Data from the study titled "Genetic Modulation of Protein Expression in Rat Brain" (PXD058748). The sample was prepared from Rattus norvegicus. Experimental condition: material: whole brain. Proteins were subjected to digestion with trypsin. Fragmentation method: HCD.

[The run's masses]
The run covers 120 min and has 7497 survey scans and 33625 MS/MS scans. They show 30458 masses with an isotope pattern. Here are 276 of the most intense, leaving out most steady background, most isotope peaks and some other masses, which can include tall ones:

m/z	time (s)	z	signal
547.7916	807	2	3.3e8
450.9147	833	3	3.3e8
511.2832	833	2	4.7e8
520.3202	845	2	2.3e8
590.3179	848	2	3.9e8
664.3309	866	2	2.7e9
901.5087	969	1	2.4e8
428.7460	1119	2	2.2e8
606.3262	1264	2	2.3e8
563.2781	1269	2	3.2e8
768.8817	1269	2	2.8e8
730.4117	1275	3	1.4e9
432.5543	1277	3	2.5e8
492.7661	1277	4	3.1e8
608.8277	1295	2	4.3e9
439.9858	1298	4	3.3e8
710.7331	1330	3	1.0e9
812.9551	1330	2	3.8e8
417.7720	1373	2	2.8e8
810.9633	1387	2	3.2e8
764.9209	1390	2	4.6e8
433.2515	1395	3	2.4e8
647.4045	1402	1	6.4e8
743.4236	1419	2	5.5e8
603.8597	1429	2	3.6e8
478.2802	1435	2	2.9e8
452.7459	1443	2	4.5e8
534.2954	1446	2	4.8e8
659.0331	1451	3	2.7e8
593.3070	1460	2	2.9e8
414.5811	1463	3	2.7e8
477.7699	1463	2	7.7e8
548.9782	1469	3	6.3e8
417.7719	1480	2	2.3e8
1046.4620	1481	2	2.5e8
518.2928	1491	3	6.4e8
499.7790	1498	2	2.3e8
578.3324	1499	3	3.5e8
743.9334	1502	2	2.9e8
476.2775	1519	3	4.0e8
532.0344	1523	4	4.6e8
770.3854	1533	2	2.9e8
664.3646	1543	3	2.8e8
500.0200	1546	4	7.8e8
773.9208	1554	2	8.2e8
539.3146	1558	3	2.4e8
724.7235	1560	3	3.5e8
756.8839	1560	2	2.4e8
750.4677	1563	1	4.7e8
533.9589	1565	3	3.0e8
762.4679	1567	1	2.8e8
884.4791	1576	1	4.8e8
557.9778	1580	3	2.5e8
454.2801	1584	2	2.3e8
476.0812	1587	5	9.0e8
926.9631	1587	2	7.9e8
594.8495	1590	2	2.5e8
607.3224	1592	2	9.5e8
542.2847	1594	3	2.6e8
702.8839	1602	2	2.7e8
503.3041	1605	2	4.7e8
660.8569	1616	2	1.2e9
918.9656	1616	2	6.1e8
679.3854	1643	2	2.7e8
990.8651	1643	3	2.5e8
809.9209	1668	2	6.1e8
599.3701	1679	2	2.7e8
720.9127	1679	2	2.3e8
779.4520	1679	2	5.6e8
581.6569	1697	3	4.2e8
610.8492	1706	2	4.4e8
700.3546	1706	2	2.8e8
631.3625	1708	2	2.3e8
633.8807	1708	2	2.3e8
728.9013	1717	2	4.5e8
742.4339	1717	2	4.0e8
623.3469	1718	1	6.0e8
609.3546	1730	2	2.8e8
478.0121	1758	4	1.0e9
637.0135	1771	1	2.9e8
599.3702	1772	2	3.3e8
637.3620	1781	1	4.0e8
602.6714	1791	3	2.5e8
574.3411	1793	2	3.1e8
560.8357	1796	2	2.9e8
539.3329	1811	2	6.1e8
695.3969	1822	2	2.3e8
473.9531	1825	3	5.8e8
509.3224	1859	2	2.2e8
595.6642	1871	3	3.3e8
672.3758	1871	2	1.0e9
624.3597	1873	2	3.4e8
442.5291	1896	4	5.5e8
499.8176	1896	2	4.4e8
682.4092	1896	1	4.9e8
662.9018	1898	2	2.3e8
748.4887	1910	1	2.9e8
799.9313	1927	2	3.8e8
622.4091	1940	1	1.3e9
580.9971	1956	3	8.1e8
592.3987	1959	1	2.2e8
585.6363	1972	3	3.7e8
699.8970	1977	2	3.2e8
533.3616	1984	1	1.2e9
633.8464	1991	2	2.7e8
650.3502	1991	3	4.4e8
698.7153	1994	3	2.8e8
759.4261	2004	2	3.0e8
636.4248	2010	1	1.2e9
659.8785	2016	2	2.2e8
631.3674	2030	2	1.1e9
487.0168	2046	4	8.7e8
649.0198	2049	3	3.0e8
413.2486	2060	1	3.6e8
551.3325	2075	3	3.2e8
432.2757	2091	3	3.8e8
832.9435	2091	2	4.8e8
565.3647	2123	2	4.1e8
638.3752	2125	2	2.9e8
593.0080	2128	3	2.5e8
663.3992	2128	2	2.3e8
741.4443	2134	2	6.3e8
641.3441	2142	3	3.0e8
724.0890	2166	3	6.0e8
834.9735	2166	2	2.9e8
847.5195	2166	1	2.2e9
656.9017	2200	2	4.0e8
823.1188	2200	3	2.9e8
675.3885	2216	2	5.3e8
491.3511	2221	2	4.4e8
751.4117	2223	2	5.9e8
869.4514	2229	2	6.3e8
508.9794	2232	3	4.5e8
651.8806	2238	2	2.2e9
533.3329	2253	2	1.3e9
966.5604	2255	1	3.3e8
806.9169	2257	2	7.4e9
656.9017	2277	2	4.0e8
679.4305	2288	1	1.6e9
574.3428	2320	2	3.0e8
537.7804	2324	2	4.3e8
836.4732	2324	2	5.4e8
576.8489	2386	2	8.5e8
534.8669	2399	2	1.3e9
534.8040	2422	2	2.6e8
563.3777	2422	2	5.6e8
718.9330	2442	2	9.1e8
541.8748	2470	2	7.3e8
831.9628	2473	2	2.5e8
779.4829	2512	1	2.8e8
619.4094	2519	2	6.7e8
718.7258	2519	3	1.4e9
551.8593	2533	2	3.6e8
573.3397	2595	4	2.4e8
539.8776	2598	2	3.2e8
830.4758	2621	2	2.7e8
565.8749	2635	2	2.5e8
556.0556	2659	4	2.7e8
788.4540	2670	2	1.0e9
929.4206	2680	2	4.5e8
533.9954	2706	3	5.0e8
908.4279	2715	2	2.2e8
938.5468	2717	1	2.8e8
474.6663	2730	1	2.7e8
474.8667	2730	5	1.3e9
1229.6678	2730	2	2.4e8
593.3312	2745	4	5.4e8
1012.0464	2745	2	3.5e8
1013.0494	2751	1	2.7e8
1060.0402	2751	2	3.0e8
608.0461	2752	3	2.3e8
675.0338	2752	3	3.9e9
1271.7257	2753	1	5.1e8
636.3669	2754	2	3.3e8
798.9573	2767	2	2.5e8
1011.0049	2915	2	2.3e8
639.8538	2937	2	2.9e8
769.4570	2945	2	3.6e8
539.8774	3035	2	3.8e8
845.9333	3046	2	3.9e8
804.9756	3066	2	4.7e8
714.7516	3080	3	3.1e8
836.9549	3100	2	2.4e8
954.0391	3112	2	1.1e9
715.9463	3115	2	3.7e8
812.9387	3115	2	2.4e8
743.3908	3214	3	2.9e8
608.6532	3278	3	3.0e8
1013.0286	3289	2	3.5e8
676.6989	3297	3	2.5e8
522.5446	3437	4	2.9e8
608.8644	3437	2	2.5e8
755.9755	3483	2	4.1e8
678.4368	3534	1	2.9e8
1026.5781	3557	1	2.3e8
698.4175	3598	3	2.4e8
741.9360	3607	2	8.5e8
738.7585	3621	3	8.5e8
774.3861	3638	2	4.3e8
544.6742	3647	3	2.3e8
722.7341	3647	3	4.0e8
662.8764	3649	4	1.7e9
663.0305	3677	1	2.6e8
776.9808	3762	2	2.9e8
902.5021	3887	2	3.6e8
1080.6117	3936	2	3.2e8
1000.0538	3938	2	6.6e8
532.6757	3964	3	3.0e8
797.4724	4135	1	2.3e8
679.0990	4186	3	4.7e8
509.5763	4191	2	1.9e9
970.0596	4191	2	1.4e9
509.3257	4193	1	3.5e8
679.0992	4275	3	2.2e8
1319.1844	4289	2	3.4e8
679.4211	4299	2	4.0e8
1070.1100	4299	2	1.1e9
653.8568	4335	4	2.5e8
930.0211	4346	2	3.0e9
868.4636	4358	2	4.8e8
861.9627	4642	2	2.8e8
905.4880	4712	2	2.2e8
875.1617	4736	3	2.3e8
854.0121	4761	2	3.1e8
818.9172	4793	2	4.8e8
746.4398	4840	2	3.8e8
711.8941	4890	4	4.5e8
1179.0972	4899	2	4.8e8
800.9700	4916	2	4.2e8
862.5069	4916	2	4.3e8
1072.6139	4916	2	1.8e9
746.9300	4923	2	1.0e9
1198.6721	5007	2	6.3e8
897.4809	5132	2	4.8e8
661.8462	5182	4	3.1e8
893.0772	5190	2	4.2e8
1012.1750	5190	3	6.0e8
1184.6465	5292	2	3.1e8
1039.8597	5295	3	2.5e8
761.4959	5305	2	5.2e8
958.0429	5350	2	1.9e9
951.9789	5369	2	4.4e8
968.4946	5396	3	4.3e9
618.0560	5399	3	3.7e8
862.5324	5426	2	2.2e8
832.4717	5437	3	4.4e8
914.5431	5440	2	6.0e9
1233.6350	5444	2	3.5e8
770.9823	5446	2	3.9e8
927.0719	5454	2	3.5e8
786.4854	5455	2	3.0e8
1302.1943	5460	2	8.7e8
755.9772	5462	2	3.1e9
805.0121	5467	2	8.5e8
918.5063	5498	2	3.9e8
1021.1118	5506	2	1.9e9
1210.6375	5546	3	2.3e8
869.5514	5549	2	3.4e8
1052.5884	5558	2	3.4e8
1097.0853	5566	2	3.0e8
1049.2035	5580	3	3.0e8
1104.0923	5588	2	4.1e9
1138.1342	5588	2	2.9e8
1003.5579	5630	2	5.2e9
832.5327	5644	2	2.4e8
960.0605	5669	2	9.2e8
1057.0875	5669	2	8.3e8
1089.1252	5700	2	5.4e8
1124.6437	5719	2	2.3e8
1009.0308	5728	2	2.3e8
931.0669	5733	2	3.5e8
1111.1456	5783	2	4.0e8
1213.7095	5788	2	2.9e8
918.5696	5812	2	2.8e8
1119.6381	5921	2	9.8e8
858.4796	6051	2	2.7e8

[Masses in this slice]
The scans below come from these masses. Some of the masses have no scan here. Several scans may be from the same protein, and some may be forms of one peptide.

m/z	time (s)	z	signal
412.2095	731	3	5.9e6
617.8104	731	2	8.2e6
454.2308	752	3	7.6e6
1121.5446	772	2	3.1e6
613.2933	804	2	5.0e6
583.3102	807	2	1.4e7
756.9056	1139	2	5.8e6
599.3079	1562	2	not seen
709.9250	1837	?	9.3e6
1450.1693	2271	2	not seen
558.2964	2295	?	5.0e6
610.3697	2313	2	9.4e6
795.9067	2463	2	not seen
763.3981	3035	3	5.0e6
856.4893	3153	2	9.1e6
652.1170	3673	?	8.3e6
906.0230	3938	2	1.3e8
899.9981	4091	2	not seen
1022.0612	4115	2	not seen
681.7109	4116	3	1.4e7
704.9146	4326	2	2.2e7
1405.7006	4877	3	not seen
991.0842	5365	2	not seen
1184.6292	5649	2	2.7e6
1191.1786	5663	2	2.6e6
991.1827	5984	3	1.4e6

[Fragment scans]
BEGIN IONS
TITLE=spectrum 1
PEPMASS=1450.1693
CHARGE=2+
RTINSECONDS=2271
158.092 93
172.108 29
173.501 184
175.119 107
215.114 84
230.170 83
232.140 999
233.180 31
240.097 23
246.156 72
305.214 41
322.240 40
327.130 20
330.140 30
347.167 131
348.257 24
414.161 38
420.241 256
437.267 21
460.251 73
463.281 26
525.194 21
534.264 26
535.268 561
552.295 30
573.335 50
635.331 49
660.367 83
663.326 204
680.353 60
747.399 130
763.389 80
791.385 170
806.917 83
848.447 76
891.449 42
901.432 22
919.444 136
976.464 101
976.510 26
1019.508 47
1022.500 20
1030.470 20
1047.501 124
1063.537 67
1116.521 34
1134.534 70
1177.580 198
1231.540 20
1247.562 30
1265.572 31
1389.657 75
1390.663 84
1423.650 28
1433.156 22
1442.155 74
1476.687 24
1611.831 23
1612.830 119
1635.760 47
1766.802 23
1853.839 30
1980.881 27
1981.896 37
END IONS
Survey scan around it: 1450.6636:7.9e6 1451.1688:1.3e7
Peptide call: (+304.21)-DDQQQGASMGTSPDNSQTSSLIDGR, very high, 99%
Protein: Long-chain-fatty-acid--CoA ligase ACSBG1 (Acsbg1, Q924N5)
Peaks accounted for: 175.119 [y1], 232.140 [y2], 347.167 [y3], 460.251 [y4], 573.335 [y5], 660.367 [y6], 747.399 [y7], 848.447 [y8], 976.510 [y9], 1063.537 [y10], 1177.580 [y11], 1389.657 [y13], 1476.687 [y14], 1980.881 [y20], 420.241 [b1], 535.268 [b2], 663.326 [b3], 791.385 [b4], 919.444 [b5], 976.464 [b6], 1047.501 [b7], 1134.534 [b8], 1265.572 [b9], 1423.650 [b11], 158.092 [y1-NH3], 215.114 [y2-NH3], 330.140 [y3-NH3], 1231.540 [y24-H2O²⁺], 901.432 [b5-H2O], 1030.470 [b7-NH3], 1116.521 [b8-H2O], 1247.562 [b9-H2O], 635.331 [a3], 763.389 [a4], 891.449 [a5], 1019.508 [a7], 327.130 [PDN internal], 414.161 [SPDN internal], 305.214 [whole tag], 1390.663 [y13 M+1], 1981.896 [y20 M+1]

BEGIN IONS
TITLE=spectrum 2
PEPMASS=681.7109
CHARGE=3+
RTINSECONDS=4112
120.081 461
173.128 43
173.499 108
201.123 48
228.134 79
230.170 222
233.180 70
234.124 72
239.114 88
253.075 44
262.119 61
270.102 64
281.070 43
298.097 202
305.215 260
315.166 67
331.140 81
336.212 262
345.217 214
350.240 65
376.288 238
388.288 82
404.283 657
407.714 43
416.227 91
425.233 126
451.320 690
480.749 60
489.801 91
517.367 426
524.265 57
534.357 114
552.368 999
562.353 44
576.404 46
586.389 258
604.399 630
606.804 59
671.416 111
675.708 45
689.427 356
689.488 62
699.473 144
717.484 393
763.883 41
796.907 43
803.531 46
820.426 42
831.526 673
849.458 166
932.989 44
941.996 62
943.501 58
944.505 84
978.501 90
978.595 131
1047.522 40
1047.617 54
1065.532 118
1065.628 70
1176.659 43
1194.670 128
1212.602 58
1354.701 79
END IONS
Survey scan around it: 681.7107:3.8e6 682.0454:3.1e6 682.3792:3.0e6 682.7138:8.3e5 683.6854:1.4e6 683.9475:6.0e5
Peptide call: (+304.21)-VLSLNFSEC(+57.02)HTK(+304.21), very high, 99%
Protein: G3BP stress granule assembly factor 2 (G3bp2, A0ABK0L449)
Peaks accounted for: 451.320 [y1], 552.368 [y2], 689.427 [y3], 345.217 [y3²⁺], 849.458 [y4], 425.233 [y4²⁺], 978.501 [y5], 1065.532 [y6], 1212.602 [y7], 606.804 [y7²⁺], 763.883 [y10²⁺], 820.426 [y11²⁺], 404.283 [b1], 517.367 [b2], 604.399 [b3], 717.484 [b4], 831.526 [b5], 978.595 [b6], 1065.628 [b7], 1194.670 [b8], 1354.701 [b9], 796.907 [b11²⁺], 534.357 [y2-H2O], 671.416 [y3-H2O], 336.212 [y3-H2O²⁺], 416.227 [y4-H2O²⁺], 480.749 [y5-H2O²⁺], 1047.522 [y6-H2O], 524.265 [y6-H2O²⁺], 586.389 [b3-H2O], 699.473 [b4-H2O], 1047.617 [b7-H2O], 1176.659 [b8-H2O], 376.288 [a1], 576.404 [a3], 689.488 [a4], 803.531 [a5], 675.708 [parent-H2O³⁺], 173.128 [LS-CO internal], 201.123 [LS internal], 228.134 [LN internal], 234.124 [NF-CO internal], 239.114 [HT internal], 262.119 [NF internal], 270.102 [C(+57.02)H-CO internal], 298.097 [C(+57.02)H internal], 315.166 [SLN internal], 120.081 [imm F], 305.215 [whole tag]

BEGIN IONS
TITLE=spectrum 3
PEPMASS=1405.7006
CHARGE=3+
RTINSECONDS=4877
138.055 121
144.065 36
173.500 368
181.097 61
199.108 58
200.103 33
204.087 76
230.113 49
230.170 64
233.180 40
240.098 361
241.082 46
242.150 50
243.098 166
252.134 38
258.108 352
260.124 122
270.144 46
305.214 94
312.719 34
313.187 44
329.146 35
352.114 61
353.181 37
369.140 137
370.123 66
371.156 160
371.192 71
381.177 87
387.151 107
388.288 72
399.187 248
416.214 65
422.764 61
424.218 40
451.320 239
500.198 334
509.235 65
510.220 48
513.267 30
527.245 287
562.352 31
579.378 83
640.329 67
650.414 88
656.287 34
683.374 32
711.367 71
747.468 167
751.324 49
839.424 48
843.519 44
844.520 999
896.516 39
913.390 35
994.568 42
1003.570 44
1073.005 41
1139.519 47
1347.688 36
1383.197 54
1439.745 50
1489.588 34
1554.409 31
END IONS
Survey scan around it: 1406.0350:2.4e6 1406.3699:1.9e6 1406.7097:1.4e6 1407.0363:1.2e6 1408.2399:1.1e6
Peptide call: (+42.01)-AEQEPTAEQLAQIAAENEEDEHSVNYK(+304.21)PPAQK(+304.21), high, 90%
Protein: Rho GDP-dissociation inhibitor 1 (Arhgdia, Q5XI73)
Peaks accounted for: 451.320 [y1], 579.378 [y2], 650.414 [y3], 747.468 [y4], 844.520 [y5], 422.764 [y5²⁺], 1003.570 [y12²⁺], 243.098 [b2], 371.156 [b3], 500.198 [b4], 1139.519 [b10], 562.352 [y2-NH3], 994.568 [y12-H2O²⁺], 751.324 [b7-H2O], 252.134 [PTA-H2O internal], 270.144 [PTA internal], 313.187 [QLA internal], 329.146 [AEQ internal], 353.181 [EQL-H2O internal], 369.140 [EQE-H2O internal], 371.192 [EQL internal], 387.151 [EQE internal], 399.187 [EPTA internal], 527.245 [PTAEQ internal], 640.329 [PTAEQL internal], 305.214 [whole tag]

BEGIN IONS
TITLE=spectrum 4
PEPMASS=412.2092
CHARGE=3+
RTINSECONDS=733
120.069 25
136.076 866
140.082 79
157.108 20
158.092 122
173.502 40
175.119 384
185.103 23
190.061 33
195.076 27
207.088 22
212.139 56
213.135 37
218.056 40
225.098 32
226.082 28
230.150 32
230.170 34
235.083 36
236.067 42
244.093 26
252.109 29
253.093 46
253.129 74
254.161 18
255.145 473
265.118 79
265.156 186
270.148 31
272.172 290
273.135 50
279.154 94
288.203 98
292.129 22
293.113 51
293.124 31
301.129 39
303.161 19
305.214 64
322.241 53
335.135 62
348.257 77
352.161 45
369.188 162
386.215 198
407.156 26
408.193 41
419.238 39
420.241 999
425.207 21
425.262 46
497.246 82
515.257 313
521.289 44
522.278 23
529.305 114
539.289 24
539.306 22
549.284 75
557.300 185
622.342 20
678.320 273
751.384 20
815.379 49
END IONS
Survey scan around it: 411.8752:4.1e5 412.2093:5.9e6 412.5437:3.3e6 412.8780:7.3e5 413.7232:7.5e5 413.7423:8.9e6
Peptide call: (+304.21)-DEM(+15.99)NHLR, very high, 99%
Protein: Choline/ethanolamine kinase (Chkb, O54783)
Peaks accounted for: 175.119 [y1], 288.203 [y2], 425.262 [y3], 213.135 [y3²⁺], 539.306 [y4], 815.379 [y6], 408.193 [y6²⁺], 420.241 [b1], 549.284 [b2], 157.108 [y1-H2O], 158.092 [y1-NH3], 522.278 [y4-NH3], 622.342 [y5-CH4SO], 751.384 [y6-CH4SO], 521.289 [a2], 305.214 [whole tag]

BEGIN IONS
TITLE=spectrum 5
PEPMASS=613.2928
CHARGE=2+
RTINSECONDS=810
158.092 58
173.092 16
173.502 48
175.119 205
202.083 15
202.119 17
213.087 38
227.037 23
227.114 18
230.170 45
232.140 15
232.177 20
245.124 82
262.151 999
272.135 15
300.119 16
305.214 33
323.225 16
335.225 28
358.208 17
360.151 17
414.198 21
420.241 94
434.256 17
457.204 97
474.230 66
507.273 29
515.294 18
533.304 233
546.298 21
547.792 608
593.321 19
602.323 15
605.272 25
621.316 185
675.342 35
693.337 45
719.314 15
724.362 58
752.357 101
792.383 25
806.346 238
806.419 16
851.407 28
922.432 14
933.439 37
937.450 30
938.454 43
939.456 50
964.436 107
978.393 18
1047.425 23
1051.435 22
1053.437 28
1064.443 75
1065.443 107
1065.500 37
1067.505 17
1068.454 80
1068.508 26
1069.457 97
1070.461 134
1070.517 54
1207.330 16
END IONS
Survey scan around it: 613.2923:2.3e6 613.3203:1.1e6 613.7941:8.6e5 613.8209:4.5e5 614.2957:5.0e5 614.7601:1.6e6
Peptide call: (+304.21)-DSNMPDSR, very high, 99%
Protein: Long-chain-fatty-acid--CoA ligase ACSBG1 (Acsbg1, Q924N5)
Peaks accounted for: 175.119 [y1], 262.151 [y2], 474.230 [y4], 605.272 [y5], 719.314 [y6], 806.346 [y7], 420.241 [b1], 507.273 [b2], 621.316 [b3], 752.357 [b4], 964.436 [b6], 158.092 [y1-NH3], 245.124 [y2-NH3], 360.151 [y3-NH3], 457.204 [y4-NH3], 593.321 [a3], 724.362 [a4], 202.083 [SN internal], 213.087 [PD internal], 300.119 [PDS internal], 305.214 [whole tag]

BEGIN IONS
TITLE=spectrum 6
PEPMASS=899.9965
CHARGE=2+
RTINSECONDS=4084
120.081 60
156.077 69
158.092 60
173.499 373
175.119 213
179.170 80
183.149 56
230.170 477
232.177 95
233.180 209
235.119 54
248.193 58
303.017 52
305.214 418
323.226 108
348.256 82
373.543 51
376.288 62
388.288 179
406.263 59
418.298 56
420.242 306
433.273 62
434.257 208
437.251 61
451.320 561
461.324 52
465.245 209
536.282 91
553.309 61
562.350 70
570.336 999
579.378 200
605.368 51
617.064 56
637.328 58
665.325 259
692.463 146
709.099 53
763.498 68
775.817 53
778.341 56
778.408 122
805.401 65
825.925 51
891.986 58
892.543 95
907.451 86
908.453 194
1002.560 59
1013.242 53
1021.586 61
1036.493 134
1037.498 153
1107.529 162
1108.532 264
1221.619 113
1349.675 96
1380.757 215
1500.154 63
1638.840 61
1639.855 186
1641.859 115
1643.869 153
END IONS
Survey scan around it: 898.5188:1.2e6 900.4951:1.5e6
Peptide call: (+304.21)-C(+57.02)AELEEALQK(+304.21), very high, 99%
Protein: Citron rho-interacting kinase (Cit, E9PSL7)
Peaks accounted for: 451.320 [y1], 579.378 [y2], 692.463 [y3], 763.498 [y4], 892.543 [y5], 1021.586 [y6], 465.245 [b1], 536.282 [b2], 665.325 [b3], 778.408 [b4], 907.451 [b5], 1036.493 [b6], 1107.529 [b7], 562.350 [y2-NH3], 437.251 [a1], 637.328 [a3], 305.214 [whole tag], 1037.498 [b6 M+1]

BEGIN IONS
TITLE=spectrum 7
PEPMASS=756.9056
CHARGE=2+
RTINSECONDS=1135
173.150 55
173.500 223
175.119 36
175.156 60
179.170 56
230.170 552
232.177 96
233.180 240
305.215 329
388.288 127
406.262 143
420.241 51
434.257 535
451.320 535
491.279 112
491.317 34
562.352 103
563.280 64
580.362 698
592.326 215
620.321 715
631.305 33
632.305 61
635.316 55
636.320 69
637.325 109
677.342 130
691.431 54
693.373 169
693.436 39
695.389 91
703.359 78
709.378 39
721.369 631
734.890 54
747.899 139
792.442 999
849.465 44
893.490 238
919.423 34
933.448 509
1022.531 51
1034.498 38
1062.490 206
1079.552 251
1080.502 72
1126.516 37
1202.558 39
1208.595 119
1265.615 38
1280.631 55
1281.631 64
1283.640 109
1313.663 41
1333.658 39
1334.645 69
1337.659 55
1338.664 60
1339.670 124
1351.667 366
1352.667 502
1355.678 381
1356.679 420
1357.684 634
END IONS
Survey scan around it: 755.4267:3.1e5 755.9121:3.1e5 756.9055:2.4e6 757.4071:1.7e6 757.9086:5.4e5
Peptide call: (+304.21)-EGETPDEK(+304.21), very high, 99%
Protein: Hypoxia up-regulated protein 1 (Hyou1, Q63617)
Peaks accounted for: 451.320 [y1], 580.362 [y2], 695.389 [y3], 792.442 [y4], 893.490 [y5], 1022.531 [y6], 1079.552 [y7], 434.257 [b1], 491.279 [b2], 620.321 [b3], 721.369 [b4], 933.448 [b6], 1062.490 [b7], 562.352 [y2-H2O], 703.359 [b4-H2O], 406.262 [a1], 592.326 [a3], 693.373 [a4], 1034.498 [a7], 747.899 [parent-H2O²⁺], 305.215 [whole tag]

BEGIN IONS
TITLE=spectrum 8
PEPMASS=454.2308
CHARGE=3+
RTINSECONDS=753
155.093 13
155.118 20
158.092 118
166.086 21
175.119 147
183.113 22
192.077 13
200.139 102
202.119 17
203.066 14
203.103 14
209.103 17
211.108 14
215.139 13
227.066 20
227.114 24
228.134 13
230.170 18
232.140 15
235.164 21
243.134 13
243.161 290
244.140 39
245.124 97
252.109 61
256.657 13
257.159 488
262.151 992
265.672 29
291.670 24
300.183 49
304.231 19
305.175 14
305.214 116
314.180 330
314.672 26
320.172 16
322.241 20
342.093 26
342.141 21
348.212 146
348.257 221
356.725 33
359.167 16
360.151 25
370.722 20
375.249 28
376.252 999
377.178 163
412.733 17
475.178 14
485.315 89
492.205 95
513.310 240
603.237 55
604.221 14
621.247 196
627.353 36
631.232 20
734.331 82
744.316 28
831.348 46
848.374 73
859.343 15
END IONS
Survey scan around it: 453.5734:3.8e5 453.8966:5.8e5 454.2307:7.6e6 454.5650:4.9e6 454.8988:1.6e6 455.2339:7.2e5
Peptide call: (+304.21)-AHNIEDDSR, very high, 99%
Protein: ERC protein 2 (Erc2, Q8K3M6)
Peaks accounted for: 175.119 [y1], 262.151 [y2], 377.178 [y3], 492.205 [y4], 621.247 [y5], 734.331 [y6], 848.374 [y7], 376.252 [b1], 513.310 [b2], 257.159 [b2²⁺], 627.353 [b3], 314.180 [b3²⁺], 370.722 [b4²⁺], 158.092 [y1-NH3], 244.140 [y2-H2O], 245.124 [y2-NH3], 359.167 [y3-H2O], 360.151 [y3-NH3], 475.178 [y4-NH3], 603.237 [y5-H2O], 604.221 [y5-NH3], 831.348 [y7-NH3], 305.175 [b3-H2O²⁺], 348.257 [a1], 485.315 [a2], 200.139 [NI-CO internal], 203.066 [DS internal], 215.139 [IE-CO internal], 228.134 [NI internal], 243.134 [IE internal], 252.109 [HN internal], 305.214 [whole tag]

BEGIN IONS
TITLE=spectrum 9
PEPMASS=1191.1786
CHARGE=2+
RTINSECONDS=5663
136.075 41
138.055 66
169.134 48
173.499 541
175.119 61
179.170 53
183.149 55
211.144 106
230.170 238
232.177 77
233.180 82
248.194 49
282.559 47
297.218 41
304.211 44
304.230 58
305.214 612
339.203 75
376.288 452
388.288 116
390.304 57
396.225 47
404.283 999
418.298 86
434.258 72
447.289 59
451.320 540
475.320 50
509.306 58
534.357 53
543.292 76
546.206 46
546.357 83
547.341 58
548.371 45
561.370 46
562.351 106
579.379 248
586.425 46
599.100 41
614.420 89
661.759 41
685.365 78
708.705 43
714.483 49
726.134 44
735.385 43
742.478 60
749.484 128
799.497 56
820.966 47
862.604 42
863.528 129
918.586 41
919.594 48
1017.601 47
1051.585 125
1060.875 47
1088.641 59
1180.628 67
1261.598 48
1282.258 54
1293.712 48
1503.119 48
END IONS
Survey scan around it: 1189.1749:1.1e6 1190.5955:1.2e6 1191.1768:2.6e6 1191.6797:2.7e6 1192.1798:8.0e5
Peptide call: (+304.21)-VPLQGFAALEGMNGIQK(+304.21), very high, 99%
Protein: E3 ubiquitin-protein ligase HUWE1 (Huwe1, P51593)
Peaks accounted for: 451.320 [y1], 579.379 [y2], 749.484 [y4], 863.528 [y5], 1051.585 [y7], 1180.628 [y8], 1293.712 [y9], 404.283 [b1], 614.420 [b3], 742.478 [b4], 799.497 [b5], 1017.601 [b7], 1088.641 [b8], 561.370 [y2-H2O], 562.351 [y2-NH3], 376.288 [a1], 586.425 [a3], 714.483 [a4], 183.149 [PL-CO internal], 211.144 [PL internal], 339.203 [PLQ internal], 396.225 [PLQG internal], 543.292 [PLQGF internal], 305.214 [whole tag]

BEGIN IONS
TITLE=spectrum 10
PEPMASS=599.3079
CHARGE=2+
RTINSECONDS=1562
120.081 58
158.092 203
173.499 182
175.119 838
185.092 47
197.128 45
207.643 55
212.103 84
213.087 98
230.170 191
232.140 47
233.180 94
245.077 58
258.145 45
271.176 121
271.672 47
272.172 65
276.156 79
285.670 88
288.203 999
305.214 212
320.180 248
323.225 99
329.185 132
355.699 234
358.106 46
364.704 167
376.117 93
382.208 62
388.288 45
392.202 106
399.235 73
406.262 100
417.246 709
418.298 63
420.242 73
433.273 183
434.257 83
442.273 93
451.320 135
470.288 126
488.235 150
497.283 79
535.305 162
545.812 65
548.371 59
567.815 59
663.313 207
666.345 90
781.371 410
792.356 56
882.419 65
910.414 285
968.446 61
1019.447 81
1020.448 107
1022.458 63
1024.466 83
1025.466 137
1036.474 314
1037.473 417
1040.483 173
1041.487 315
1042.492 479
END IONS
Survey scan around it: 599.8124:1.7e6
Peptide call: (+304.21)-TEMDEIR, high, 95%
Protein: ATP-binding cassette sub-family A member 2 (Abca2, Q9ESR9)
Peaks accounted for: 175.119 [y1], 288.203 [y2], 417.246 [y3], 663.313 [y5], 792.356 [y6], 406.262 [b1], 535.305 [b2], 666.345 [b3], 781.371 [b4], 910.414 [b5], 158.092 [y1-NH3], 271.176 [y2-NH3], 399.235 [y3-H2O], 882.419 [a5], 245.077 [DE internal], 358.106 [EMD-H2O internal], 376.117 [EMD internal], 305.214 [whole tag]

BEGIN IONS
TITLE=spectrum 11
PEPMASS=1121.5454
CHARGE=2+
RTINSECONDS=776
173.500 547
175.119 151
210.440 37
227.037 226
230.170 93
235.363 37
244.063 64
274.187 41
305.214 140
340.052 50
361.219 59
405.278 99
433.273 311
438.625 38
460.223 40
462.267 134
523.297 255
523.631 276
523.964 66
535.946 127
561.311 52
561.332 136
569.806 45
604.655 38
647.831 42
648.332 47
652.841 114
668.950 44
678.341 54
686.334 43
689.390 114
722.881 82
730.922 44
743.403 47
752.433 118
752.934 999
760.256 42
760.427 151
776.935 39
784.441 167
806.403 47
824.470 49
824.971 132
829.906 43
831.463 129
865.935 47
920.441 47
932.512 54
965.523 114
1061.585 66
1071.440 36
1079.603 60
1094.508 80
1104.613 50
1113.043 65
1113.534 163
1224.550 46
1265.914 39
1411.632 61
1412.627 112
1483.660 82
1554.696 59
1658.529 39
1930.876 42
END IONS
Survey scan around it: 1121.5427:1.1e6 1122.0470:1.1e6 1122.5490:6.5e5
Peptide call: (+304.21)-QQQAATSESSNQSETSVR, very high, 99%
Protein: E3 ubiquitin-protein ligase HUWE1 (Huwe1, P51593)
Peaks accounted for: 175.119 [y1], 274.187 [y2], 361.219 [y3], 462.267 [y4], 678.341 [y6], 806.403 [y7], 920.441 [y8], 1094.508 [y10], 1411.632 [y13], 433.273 [b1], 561.332 [b2], 689.390 [b3], 760.427 [b4], 831.463 [b5], 932.512 [b6], 743.403 [b4-NH3], 405.278 [a1], 1113.043 [parent-NH3²⁺], 305.214 [whole tag]

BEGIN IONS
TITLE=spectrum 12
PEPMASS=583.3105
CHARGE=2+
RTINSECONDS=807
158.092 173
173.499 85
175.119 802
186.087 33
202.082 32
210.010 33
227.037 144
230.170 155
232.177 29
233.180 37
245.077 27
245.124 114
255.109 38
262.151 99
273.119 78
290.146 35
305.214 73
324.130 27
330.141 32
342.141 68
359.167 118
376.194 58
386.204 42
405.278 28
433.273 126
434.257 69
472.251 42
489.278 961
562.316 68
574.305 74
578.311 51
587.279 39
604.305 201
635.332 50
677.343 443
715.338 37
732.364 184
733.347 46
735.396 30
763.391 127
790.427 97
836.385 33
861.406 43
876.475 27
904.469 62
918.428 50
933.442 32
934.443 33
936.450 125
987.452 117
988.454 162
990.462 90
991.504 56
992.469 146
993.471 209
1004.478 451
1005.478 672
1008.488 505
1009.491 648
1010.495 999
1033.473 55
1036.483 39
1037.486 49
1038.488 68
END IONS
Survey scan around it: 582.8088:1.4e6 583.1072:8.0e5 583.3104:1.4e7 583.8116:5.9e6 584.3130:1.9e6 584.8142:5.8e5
Peptide call: (+304.21)-EGSGQLDR, very high, 99%
Protein: Kinase non-catalytic C-lobe domain-containing protein 1 (Kndc1, D4A8Q2)
Peaks accounted for: 175.119 [y1], 290.146 [y2], 732.364 [y7], 434.257 [b1], 578.311 [b3], 635.332 [b4], 763.391 [b5], 876.475 [b6], 991.504 [b7], 158.092 [y1-NH3], 273.119 [y2-NH3], 386.204 [y3-NH3], 715.338 [y7-NH3], 735.396 [a5], 574.305 [parent-H2O²⁺], 305.214 [whole tag]

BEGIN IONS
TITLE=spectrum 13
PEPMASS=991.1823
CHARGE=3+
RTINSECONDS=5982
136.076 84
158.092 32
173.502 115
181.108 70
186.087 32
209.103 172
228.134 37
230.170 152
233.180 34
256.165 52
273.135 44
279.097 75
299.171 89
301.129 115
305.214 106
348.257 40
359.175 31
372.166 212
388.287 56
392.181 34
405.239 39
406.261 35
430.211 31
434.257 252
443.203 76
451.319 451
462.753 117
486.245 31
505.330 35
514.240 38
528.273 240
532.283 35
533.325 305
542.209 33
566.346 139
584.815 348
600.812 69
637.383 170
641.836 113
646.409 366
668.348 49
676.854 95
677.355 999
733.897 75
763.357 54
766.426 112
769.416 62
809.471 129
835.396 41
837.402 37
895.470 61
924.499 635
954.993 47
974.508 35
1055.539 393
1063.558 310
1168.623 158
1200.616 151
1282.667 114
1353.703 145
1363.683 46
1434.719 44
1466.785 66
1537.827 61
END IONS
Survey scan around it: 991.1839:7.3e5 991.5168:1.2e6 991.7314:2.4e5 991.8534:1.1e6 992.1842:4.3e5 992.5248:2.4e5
Peptide call: (+304.21)-EVIYDMLNALAAYHAPEEADK(+304.21), very high, 99%
Protein: E3 ubiquitin-protein ligase HUWE1 (Huwe1, P51593)
Peaks accounted for: 451.319 [y1], 566.346 [y2], 637.383 [y3], 766.426 [y4], 895.470 [y5], 1063.558 [y7], 532.283 [y7²⁺], 1200.616 [y8], 600.812 [y8²⁺], 1363.683 [y9], 1434.719 [y10], 434.257 [b1], 533.325 [b2], 646.409 [b3], 809.471 [b4], 924.499 [b5], 1055.539 [b6], 1168.623 [b7], 1282.667 [b8], 1353.703 [b9], 1466.785 [b10], 1537.827 [b11], 954.993 [b14²⁺], 974.508 [y6-H2O], 406.261 [a1], 505.330 [a2], 158.092 [NA-CO internal], 181.108 [HA-CO internal], 186.087 [NA internal], 209.103 [HA internal], 228.134 [LN internal], 256.165 [ALA internal], 273.135 [YH-CO internal], 279.097 [YD internal], 299.171 [LNA internal], 301.129 [YH internal], 359.175 [MLN internal], 372.166 [AYH internal], 392.181 [IYD internal], 430.211 [MLNA internal], 443.203 [AAYH internal], 542.209 [PEEAD internal], 136.076 [imm Y], 305.214 [whole tag]

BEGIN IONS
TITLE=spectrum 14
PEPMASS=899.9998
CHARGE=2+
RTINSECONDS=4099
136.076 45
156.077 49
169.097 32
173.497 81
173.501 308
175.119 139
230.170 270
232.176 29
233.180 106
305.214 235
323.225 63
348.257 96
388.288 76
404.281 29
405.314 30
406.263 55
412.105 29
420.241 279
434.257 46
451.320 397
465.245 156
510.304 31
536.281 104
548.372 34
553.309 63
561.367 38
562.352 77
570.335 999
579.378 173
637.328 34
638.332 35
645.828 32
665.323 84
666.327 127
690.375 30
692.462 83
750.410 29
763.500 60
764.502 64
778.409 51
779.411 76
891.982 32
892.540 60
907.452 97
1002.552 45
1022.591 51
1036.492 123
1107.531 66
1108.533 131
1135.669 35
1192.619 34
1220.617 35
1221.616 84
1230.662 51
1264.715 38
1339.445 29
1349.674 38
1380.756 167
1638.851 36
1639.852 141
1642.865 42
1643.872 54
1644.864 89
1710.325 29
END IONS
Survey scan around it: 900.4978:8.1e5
The same precursor as scan 6 and at about the same time. Recurring here: scan 6's b5, b6, b7, y1, y2, y3, y4 and y5.
Peptide call: (+304.21)-C(+57.02)AELEEALQK(+304.21), very high, 99%
Protein: Citron rho-interacting kinase (Cit, E9PSL7)
Peaks accounted for: 451.320 [y1], 579.378 [y2], 692.462 [y3], 763.500 [y4], 892.540 [y5], 465.245 [b1], 536.281 [b2], 665.323 [b3], 778.409 [b4], 907.452 [b5], 1036.492 [b6], 1107.531 [b7], 1220.617 [b8], 561.367 [y2-H2O], 562.352 [y2-NH3], 637.328 [a3], 750.410 [a4], 1192.619 [a8], 305.214 [whole tag]

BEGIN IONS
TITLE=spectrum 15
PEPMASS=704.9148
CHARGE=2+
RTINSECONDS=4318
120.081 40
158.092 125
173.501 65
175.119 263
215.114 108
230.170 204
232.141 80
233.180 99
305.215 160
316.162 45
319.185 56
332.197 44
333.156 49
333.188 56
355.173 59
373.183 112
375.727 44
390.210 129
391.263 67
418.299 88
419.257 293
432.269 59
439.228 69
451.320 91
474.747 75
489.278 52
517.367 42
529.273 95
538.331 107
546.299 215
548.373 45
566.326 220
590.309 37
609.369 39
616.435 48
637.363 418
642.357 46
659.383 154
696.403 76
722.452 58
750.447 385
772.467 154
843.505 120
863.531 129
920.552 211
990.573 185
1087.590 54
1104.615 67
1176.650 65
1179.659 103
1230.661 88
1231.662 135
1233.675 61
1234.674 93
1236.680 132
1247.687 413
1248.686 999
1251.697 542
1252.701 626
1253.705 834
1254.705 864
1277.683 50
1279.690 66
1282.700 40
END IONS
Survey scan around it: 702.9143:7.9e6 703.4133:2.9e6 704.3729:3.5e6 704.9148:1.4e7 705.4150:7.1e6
Peptide call: (+304.21)-NFALLGVGTGR, very high, 99%
Protein: Ubiquitin-like modifier activating enzyme 6 (Uba6, A0ABK0LTY5)
Peaks accounted for: 175.119 [y1], 232.141 [y2], 333.188 [y3], 390.210 [y4], 489.278 [y5], 546.299 [y6], 659.383 [y7], 772.467 [y8], 843.505 [y9], 990.573 [y10], 419.257 [b1], 566.326 [b2], 637.363 [b3], 750.447 [b4], 863.531 [b5], 920.552 [b6], 158.092 [y1-NH3], 215.114 [y2-NH3], 316.162 [y3-NH3], 373.183 [y4-NH3], 529.273 [y6-NH3], 642.357 [y7-NH3], 391.263 [a1], 538.331 [a2], 609.369 [a3], 722.452 [a4], 696.403 [parent-NH3²⁺], 332.197 [FAL internal], 120.081 [imm F], 305.215 [whole tag]

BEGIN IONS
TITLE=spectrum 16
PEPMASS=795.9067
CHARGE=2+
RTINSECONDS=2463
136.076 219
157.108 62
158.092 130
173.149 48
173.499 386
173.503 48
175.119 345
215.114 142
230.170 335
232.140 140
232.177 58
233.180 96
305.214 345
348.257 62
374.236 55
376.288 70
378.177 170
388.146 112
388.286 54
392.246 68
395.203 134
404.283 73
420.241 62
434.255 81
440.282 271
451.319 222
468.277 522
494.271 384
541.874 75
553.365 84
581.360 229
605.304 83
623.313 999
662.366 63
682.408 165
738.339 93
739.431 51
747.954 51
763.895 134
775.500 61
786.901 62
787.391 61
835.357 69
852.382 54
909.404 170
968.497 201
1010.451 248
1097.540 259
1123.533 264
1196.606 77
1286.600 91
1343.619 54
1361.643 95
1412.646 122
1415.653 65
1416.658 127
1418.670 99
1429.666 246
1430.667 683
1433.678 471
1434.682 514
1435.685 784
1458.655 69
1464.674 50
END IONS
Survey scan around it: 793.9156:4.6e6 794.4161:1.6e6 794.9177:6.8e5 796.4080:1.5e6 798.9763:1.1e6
Peptide call: (+304.21)-YLTGNDEVYGR, very high, 99%
Protein: Family with sequence similarity 171, member B (Fam171b, D3ZTG3)
Peaks accounted for: 175.119 [y1], 232.140 [y2], 395.203 [y3], 494.271 [y4], 623.313 [y5], 738.339 [y6], 852.382 [y7], 909.404 [y8], 1010.451 [y9], 1123.533 [y10], 468.277 [b1], 581.360 [b2], 682.408 [b3], 739.431 [b4], 968.497 [b6], 1097.540 [b7], 1196.606 [b8], 157.108 [y1-H2O], 158.092 [y1-NH3], 215.114 [y2-NH3], 378.177 [y3-NH3], 605.304 [y5-H2O], 835.357 [y7-NH3], 440.282 [a1], 553.365 [a2], 786.901 [parent-H2O²⁺], 787.391 [parent-NH3²⁺], 388.146 [TGND internal], 136.076 [imm Y], 305.214 [whole tag]

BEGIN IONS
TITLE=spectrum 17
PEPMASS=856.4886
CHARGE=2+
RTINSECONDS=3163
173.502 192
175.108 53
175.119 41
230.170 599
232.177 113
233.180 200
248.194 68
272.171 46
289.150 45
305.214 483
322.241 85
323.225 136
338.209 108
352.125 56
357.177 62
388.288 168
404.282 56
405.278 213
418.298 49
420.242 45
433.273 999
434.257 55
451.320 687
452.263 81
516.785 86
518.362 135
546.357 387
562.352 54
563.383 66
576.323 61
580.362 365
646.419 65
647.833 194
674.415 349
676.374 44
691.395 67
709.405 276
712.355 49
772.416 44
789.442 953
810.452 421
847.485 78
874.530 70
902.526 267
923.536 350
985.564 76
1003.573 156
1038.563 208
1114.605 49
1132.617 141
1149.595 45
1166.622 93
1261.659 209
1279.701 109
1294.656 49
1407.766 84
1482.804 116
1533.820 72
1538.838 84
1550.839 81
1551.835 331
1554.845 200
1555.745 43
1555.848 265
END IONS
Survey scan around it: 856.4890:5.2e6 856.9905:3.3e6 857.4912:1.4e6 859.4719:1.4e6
Peptide call: (+304.21)-QLQDLTEEK(+304.21), very high, 99%
Protein: ERC protein 2 (Erc2, Q8K3M6)
Peaks accounted for: 451.320 [y1], 580.362 [y2], 709.405 [y3], 810.452 [y4], 923.536 [y5], 1038.563 [y6], 1166.622 [y7], 1279.701 [y8], 433.273 [b1], 546.357 [b2], 674.415 [b3], 789.442 [b4], 902.526 [b5], 1003.573 [b6], 1132.617 [b7], 1261.659 [b8], 562.352 [y2-H2O], 691.395 [y3-H2O], 1149.595 [y7-NH3], 772.416 [b4-NH3], 985.564 [b6-H2O], 1114.605 [b7-H2O], 405.278 [a1], 518.362 [a2], 646.419 [a3], 874.530 [a5], 847.485 [parent-H2O²⁺], 357.177 [LQD internal], 305.214 [whole tag]

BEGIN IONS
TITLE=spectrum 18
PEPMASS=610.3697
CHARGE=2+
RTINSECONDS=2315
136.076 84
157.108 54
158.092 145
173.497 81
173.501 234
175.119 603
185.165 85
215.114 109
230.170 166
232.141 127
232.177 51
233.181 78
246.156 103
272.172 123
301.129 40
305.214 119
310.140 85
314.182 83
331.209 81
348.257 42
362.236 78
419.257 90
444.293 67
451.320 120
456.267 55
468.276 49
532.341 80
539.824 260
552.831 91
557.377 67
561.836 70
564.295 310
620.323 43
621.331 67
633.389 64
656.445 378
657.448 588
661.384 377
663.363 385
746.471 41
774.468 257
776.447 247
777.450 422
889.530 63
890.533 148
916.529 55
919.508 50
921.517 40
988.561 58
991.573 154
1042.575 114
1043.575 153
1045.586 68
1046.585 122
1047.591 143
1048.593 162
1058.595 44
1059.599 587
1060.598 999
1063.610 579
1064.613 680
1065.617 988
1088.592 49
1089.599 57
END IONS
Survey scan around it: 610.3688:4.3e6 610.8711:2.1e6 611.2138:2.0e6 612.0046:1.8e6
Peptide call: (+304.21)-GSDVIIVGR, very high, 99%
Protein: Uridine 5'-monophosphate synthase (Umps, A0ABK0M2N2)
Peaks accounted for: 175.119 [y1], 232.141 [y2], 331.209 [y3], 444.293 [y4], 557.377 [y5], 656.445 [y6], 362.236 [b1], 564.295 [b3], 663.363 [b4], 776.447 [b5], 889.530 [b6], 157.108 [y1-H2O], 158.092 [y1-NH3], 215.114 [y2-NH3], 314.182 [y3-NH3], 305.214 [whole tag]

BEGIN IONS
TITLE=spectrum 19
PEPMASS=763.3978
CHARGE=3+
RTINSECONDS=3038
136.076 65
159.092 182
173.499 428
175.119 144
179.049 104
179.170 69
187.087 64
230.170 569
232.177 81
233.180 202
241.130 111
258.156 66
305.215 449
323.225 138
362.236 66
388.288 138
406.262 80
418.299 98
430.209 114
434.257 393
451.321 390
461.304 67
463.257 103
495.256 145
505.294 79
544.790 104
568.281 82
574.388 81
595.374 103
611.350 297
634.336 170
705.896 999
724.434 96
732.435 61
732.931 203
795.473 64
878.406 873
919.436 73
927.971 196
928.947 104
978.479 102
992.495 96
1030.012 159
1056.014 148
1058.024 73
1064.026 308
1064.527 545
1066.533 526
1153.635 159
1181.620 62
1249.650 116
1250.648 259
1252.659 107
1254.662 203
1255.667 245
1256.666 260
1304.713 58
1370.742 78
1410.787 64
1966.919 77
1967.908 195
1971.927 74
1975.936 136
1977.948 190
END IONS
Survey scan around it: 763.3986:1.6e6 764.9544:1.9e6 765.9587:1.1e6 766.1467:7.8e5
Peptide call: (+304.21)-EAEEDTRPFNALC(+57.02)K(+304.21), very high, 99%
Protein: Kinase non-catalytic C-lobe domain-containing protein 1 (Kndc1, D4A8Q2)
Peaks accounted for: 451.321 [y1], 611.350 [y2], 724.434 [y3], 795.473 [y4], 1153.635 [y7], 1410.787 [y9], 705.896 [y9²⁺], 927.971 [y13²⁺], 434.257 [b1], 505.294 [b2], 634.336 [b3], 878.406 [b5], 568.281 [b7²⁺], 919.436 [b13²⁺], 406.262 [a1], 430.209 [PFNA internal], 305.215 [whole tag]

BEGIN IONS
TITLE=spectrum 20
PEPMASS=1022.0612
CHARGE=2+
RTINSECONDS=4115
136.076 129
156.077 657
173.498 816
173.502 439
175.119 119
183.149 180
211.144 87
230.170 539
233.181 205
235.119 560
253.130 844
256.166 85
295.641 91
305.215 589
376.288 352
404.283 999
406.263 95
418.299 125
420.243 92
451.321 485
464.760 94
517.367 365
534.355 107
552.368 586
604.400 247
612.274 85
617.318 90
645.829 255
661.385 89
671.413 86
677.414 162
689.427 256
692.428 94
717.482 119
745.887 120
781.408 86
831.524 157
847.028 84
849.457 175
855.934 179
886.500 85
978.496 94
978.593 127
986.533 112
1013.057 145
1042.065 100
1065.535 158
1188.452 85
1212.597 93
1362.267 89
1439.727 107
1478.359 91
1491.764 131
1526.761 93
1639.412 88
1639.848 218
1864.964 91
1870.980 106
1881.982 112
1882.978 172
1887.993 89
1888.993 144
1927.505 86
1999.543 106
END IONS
Same neutral mass as scan 2, at another charge and at about the same time. The peaks in common include scan 2's b6, y1, y2, y3, y4, y5, y6 and y7.
Peptide call: (+304.21)-VLSLNFSEC(+57.02)HTK(+304.21), very high, 99%
Protein: G3BP stress granule assembly factor 2 (G3bp2, A0ABK0L449)
Peaks accounted for: 451.321 [y1], 552.368 [y2], 689.427 [y3], 849.457 [y4], 978.496 [y5], 1065.535 [y6], 1212.597 [y7], 1439.727 [y9], 1526.761 [y10], 1639.848 [y11], 404.283 [b1], 517.367 [b2], 604.400 [b3], 717.482 [b4], 831.524 [b5], 978.593 [b6], 1491.764 [b10], 534.355 [y2-H2O], 671.413 [y3-H2O], 376.288 [a1], 1013.057 [parent-H2O²⁺], 305.215 [whole tag]

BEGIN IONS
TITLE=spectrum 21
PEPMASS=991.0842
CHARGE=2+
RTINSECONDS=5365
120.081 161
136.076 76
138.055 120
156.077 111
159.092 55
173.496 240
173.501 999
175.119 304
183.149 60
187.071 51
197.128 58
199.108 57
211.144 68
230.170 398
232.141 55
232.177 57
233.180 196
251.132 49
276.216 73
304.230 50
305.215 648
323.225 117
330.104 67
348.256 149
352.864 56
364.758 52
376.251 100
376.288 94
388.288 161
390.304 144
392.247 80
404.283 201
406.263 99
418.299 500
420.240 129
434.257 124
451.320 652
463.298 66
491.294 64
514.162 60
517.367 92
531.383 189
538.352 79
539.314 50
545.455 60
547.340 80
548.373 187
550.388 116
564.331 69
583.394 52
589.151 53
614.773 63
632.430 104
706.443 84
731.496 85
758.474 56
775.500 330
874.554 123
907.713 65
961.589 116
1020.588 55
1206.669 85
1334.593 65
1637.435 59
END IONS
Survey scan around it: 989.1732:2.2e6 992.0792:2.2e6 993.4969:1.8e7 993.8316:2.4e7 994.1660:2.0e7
Peptide call: (+304.21)-ILTLESMNPQVK(+304.21), very high, 99%
Protein: alanine transaminase (Gpt2, A0A0G2JV84)
Peaks accounted for: 451.320 [y1], 550.388 [y2], 775.500 [y4], 1020.588 [y6], 418.299 [b1], 531.383 [b2], 632.430 [b3], 874.554 [b5], 961.589 [b6], 1206.669 [b8], 758.474 [y4-NH3], 390.304 [a1], 305.215 [whole tag]

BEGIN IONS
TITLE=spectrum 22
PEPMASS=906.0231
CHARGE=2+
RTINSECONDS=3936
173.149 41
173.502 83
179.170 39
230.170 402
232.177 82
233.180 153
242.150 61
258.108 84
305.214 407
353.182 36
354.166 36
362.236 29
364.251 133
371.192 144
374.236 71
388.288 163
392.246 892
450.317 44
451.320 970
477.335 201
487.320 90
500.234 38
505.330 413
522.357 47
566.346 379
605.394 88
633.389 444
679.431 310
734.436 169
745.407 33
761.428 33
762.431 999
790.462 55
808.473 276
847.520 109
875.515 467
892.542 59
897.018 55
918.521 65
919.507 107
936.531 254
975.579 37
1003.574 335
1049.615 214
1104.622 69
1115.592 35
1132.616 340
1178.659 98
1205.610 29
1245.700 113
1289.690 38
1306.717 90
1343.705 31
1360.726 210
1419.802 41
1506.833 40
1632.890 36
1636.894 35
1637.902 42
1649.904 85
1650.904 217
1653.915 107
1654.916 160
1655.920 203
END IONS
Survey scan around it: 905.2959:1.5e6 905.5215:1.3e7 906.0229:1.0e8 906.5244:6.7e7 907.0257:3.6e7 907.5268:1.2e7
Peptide call: (+304.21)-SIQEIQELDK(+304.21), very high, 99%
Protein: Rho GDP-dissociation inhibitor 1 (Arhgdia, Q5XI73)
Peaks accounted for: 451.320 [y1], 566.346 [y2], 679.431 [y3], 808.473 [y4], 936.531 [y5], 1049.615 [y6], 1178.659 [y7], 1306.717 [y8], 1419.802 [y9], 392.246 [b1], 505.330 [b2], 633.389 [b3], 762.431 [b4], 875.515 [b5], 1003.574 [b6], 1132.616 [b7], 1245.700 [b8], 1360.726 [b9], 790.462 [y4-H2O], 918.521 [y5-H2O], 919.507 [y5-NH3], 1289.690 [y8-NH3], 487.320 [b2-H2O], 745.407 [b4-NH3], 1115.592 [b7-NH3], 1343.705 [b9-NH3], 364.251 [a1], 477.335 [a2], 605.394 [a3], 734.436 [a4], 847.520 [a5], 975.579 [a6], 1104.622 [a7], 897.018 [parent-H2O²⁺], 242.150 [IQ internal], 258.108 [QE internal], 353.182 [IQE-H2O internal], 371.192 [IQE internal], 500.234 [EIQE internal], 305.214 [whole tag]

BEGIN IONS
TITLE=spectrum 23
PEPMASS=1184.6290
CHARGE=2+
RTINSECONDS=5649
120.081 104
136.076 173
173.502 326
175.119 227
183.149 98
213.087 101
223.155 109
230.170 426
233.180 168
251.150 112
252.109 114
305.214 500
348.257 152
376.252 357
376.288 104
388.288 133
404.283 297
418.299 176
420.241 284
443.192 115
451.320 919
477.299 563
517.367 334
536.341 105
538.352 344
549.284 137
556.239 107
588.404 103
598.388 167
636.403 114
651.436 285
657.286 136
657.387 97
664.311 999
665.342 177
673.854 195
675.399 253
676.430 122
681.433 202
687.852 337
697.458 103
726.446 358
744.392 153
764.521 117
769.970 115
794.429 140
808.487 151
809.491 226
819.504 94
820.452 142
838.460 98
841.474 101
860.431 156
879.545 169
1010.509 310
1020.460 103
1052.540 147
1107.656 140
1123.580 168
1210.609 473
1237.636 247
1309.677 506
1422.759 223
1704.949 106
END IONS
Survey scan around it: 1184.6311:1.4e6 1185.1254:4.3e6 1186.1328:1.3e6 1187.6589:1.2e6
Peptide call: (+304.21)-DEDPVC(+57.02)LQLDDILSK(+304.21), very high, 99%
Protein: Thioredoxin-like protein (Txnl4b, F7FL88)
Peaks accounted for: 451.320 [y1], 538.352 [y2], 651.436 [y3], 764.521 [y4], 879.545 [y5], 1107.656 [y7], 1704.949 [y12], 420.241 [b1], 549.284 [b2], 664.311 [b3], 860.431 [b5], 1020.460 [b6], 305.214 [whole tag]

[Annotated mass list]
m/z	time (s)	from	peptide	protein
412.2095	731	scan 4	(+304.21)-DEM(+15.99)NHLR	Chkb
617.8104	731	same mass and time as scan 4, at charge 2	(+304.21)-DEM(+15.99)NHLR	Chkb
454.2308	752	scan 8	(+304.21)-AHNIEDDSR	Erc2
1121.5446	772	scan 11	(+304.21)-QQQAATSESSNQSETSVR	Huwe1
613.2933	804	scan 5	(+304.21)-DSNMPDSR	Acsbg1
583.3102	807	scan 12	(+304.21)-EGSGQLDR	Kndc1
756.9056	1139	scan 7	(+304.21)-EGETPDEK(+304.21)	Hyou1
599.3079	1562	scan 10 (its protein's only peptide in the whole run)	(+304.21)-TEMDEIR	Abca2 (rests on one peptide)
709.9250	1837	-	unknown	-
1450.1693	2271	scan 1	(+304.21)-DDQQQGASMGTSPDNSQTSSLIDGR	Acsbg1
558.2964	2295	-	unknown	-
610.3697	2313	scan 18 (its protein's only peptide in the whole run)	(+304.21)-GSDVIIVGR	Umps (rests on one peptide)
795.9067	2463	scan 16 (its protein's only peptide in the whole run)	(+304.21)-YLTGNDEVYGR	Fam171b (rests on one peptide)
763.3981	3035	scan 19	(+304.21)-EAEEDTRPFNALC(+57.02)K(+304.21)	Kndc1
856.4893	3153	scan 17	(+304.21)-QLQDLTEEK(+304.21)	Erc2
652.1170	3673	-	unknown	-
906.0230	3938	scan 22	(+304.21)-SIQEIQELDK(+304.21)	Arhgdia
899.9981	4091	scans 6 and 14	(+304.21)-C(+57.02)AELEEALQK(+304.21)	Cit
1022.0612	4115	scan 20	(+304.21)-VLSLNFSEC(+57.02)HTK(+304.21)	G3bp2
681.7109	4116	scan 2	(+304.21)-VLSLNFSEC(+57.02)HTK(+304.21)	G3bp2
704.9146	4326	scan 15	(+304.21)-NFALLGVGTGR	Uba6
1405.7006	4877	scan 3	(+42.01)-AEQEPTAEQLAQIAAENEEDEHSVNYK(+304.21)PPAQK(+304.21)	Arhgdia
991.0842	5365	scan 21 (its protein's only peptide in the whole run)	(+304.21)-ILTLESMNPQVK(+304.21)	Gpt2 (rests on one peptide)
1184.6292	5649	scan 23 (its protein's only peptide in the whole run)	(+304.21)-DEDPVC(+57.02)LQLDDILSK(+304.21)	Txnl4b (rests on one peptide)
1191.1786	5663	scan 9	(+304.21)-VPLQGFAALEGMNGIQK(+304.21)	Huwe1
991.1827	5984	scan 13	(+304.21)-EVIYDMLNALAAYHAPEEADK(+304.21)	Huwe1

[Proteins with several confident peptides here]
- Scans 1 and 5: 2 peptides of Long-chain-fatty-acid--CoA ligase ACSBG1 (Acsbg1, Q924N5). These scans cover residues 15-47 of its 721 residues.
- Scans 3 and 22: 2 peptides of Rho GDP-dissociation inhibitor 1 (Arhgdia, Q5XI73). These scans cover residues 2-43 of its 204 residues.
- Scans 8 and 17: 2 peptides of ERC protein 2 (Erc2, Q8K3M6). These scans cover residues 512-520 and 688-696 of its 957 residues.
- Scans 9, 11 and 13: 3 peptides of E3 ubiquitin-protein ligase HUWE1 (Huwe1, P51593). These scans cover residues 2020-2040, 3866-3883 and 4386-4402 of its 4454 residues.
- Scans 12 and 19: 2 peptides of Kinase non-catalytic C-lobe domain-containing protein 1 (Kndc1, D4A8Q2). These scans cover residues 717-724 and 1382-1395 of its 1742 residues.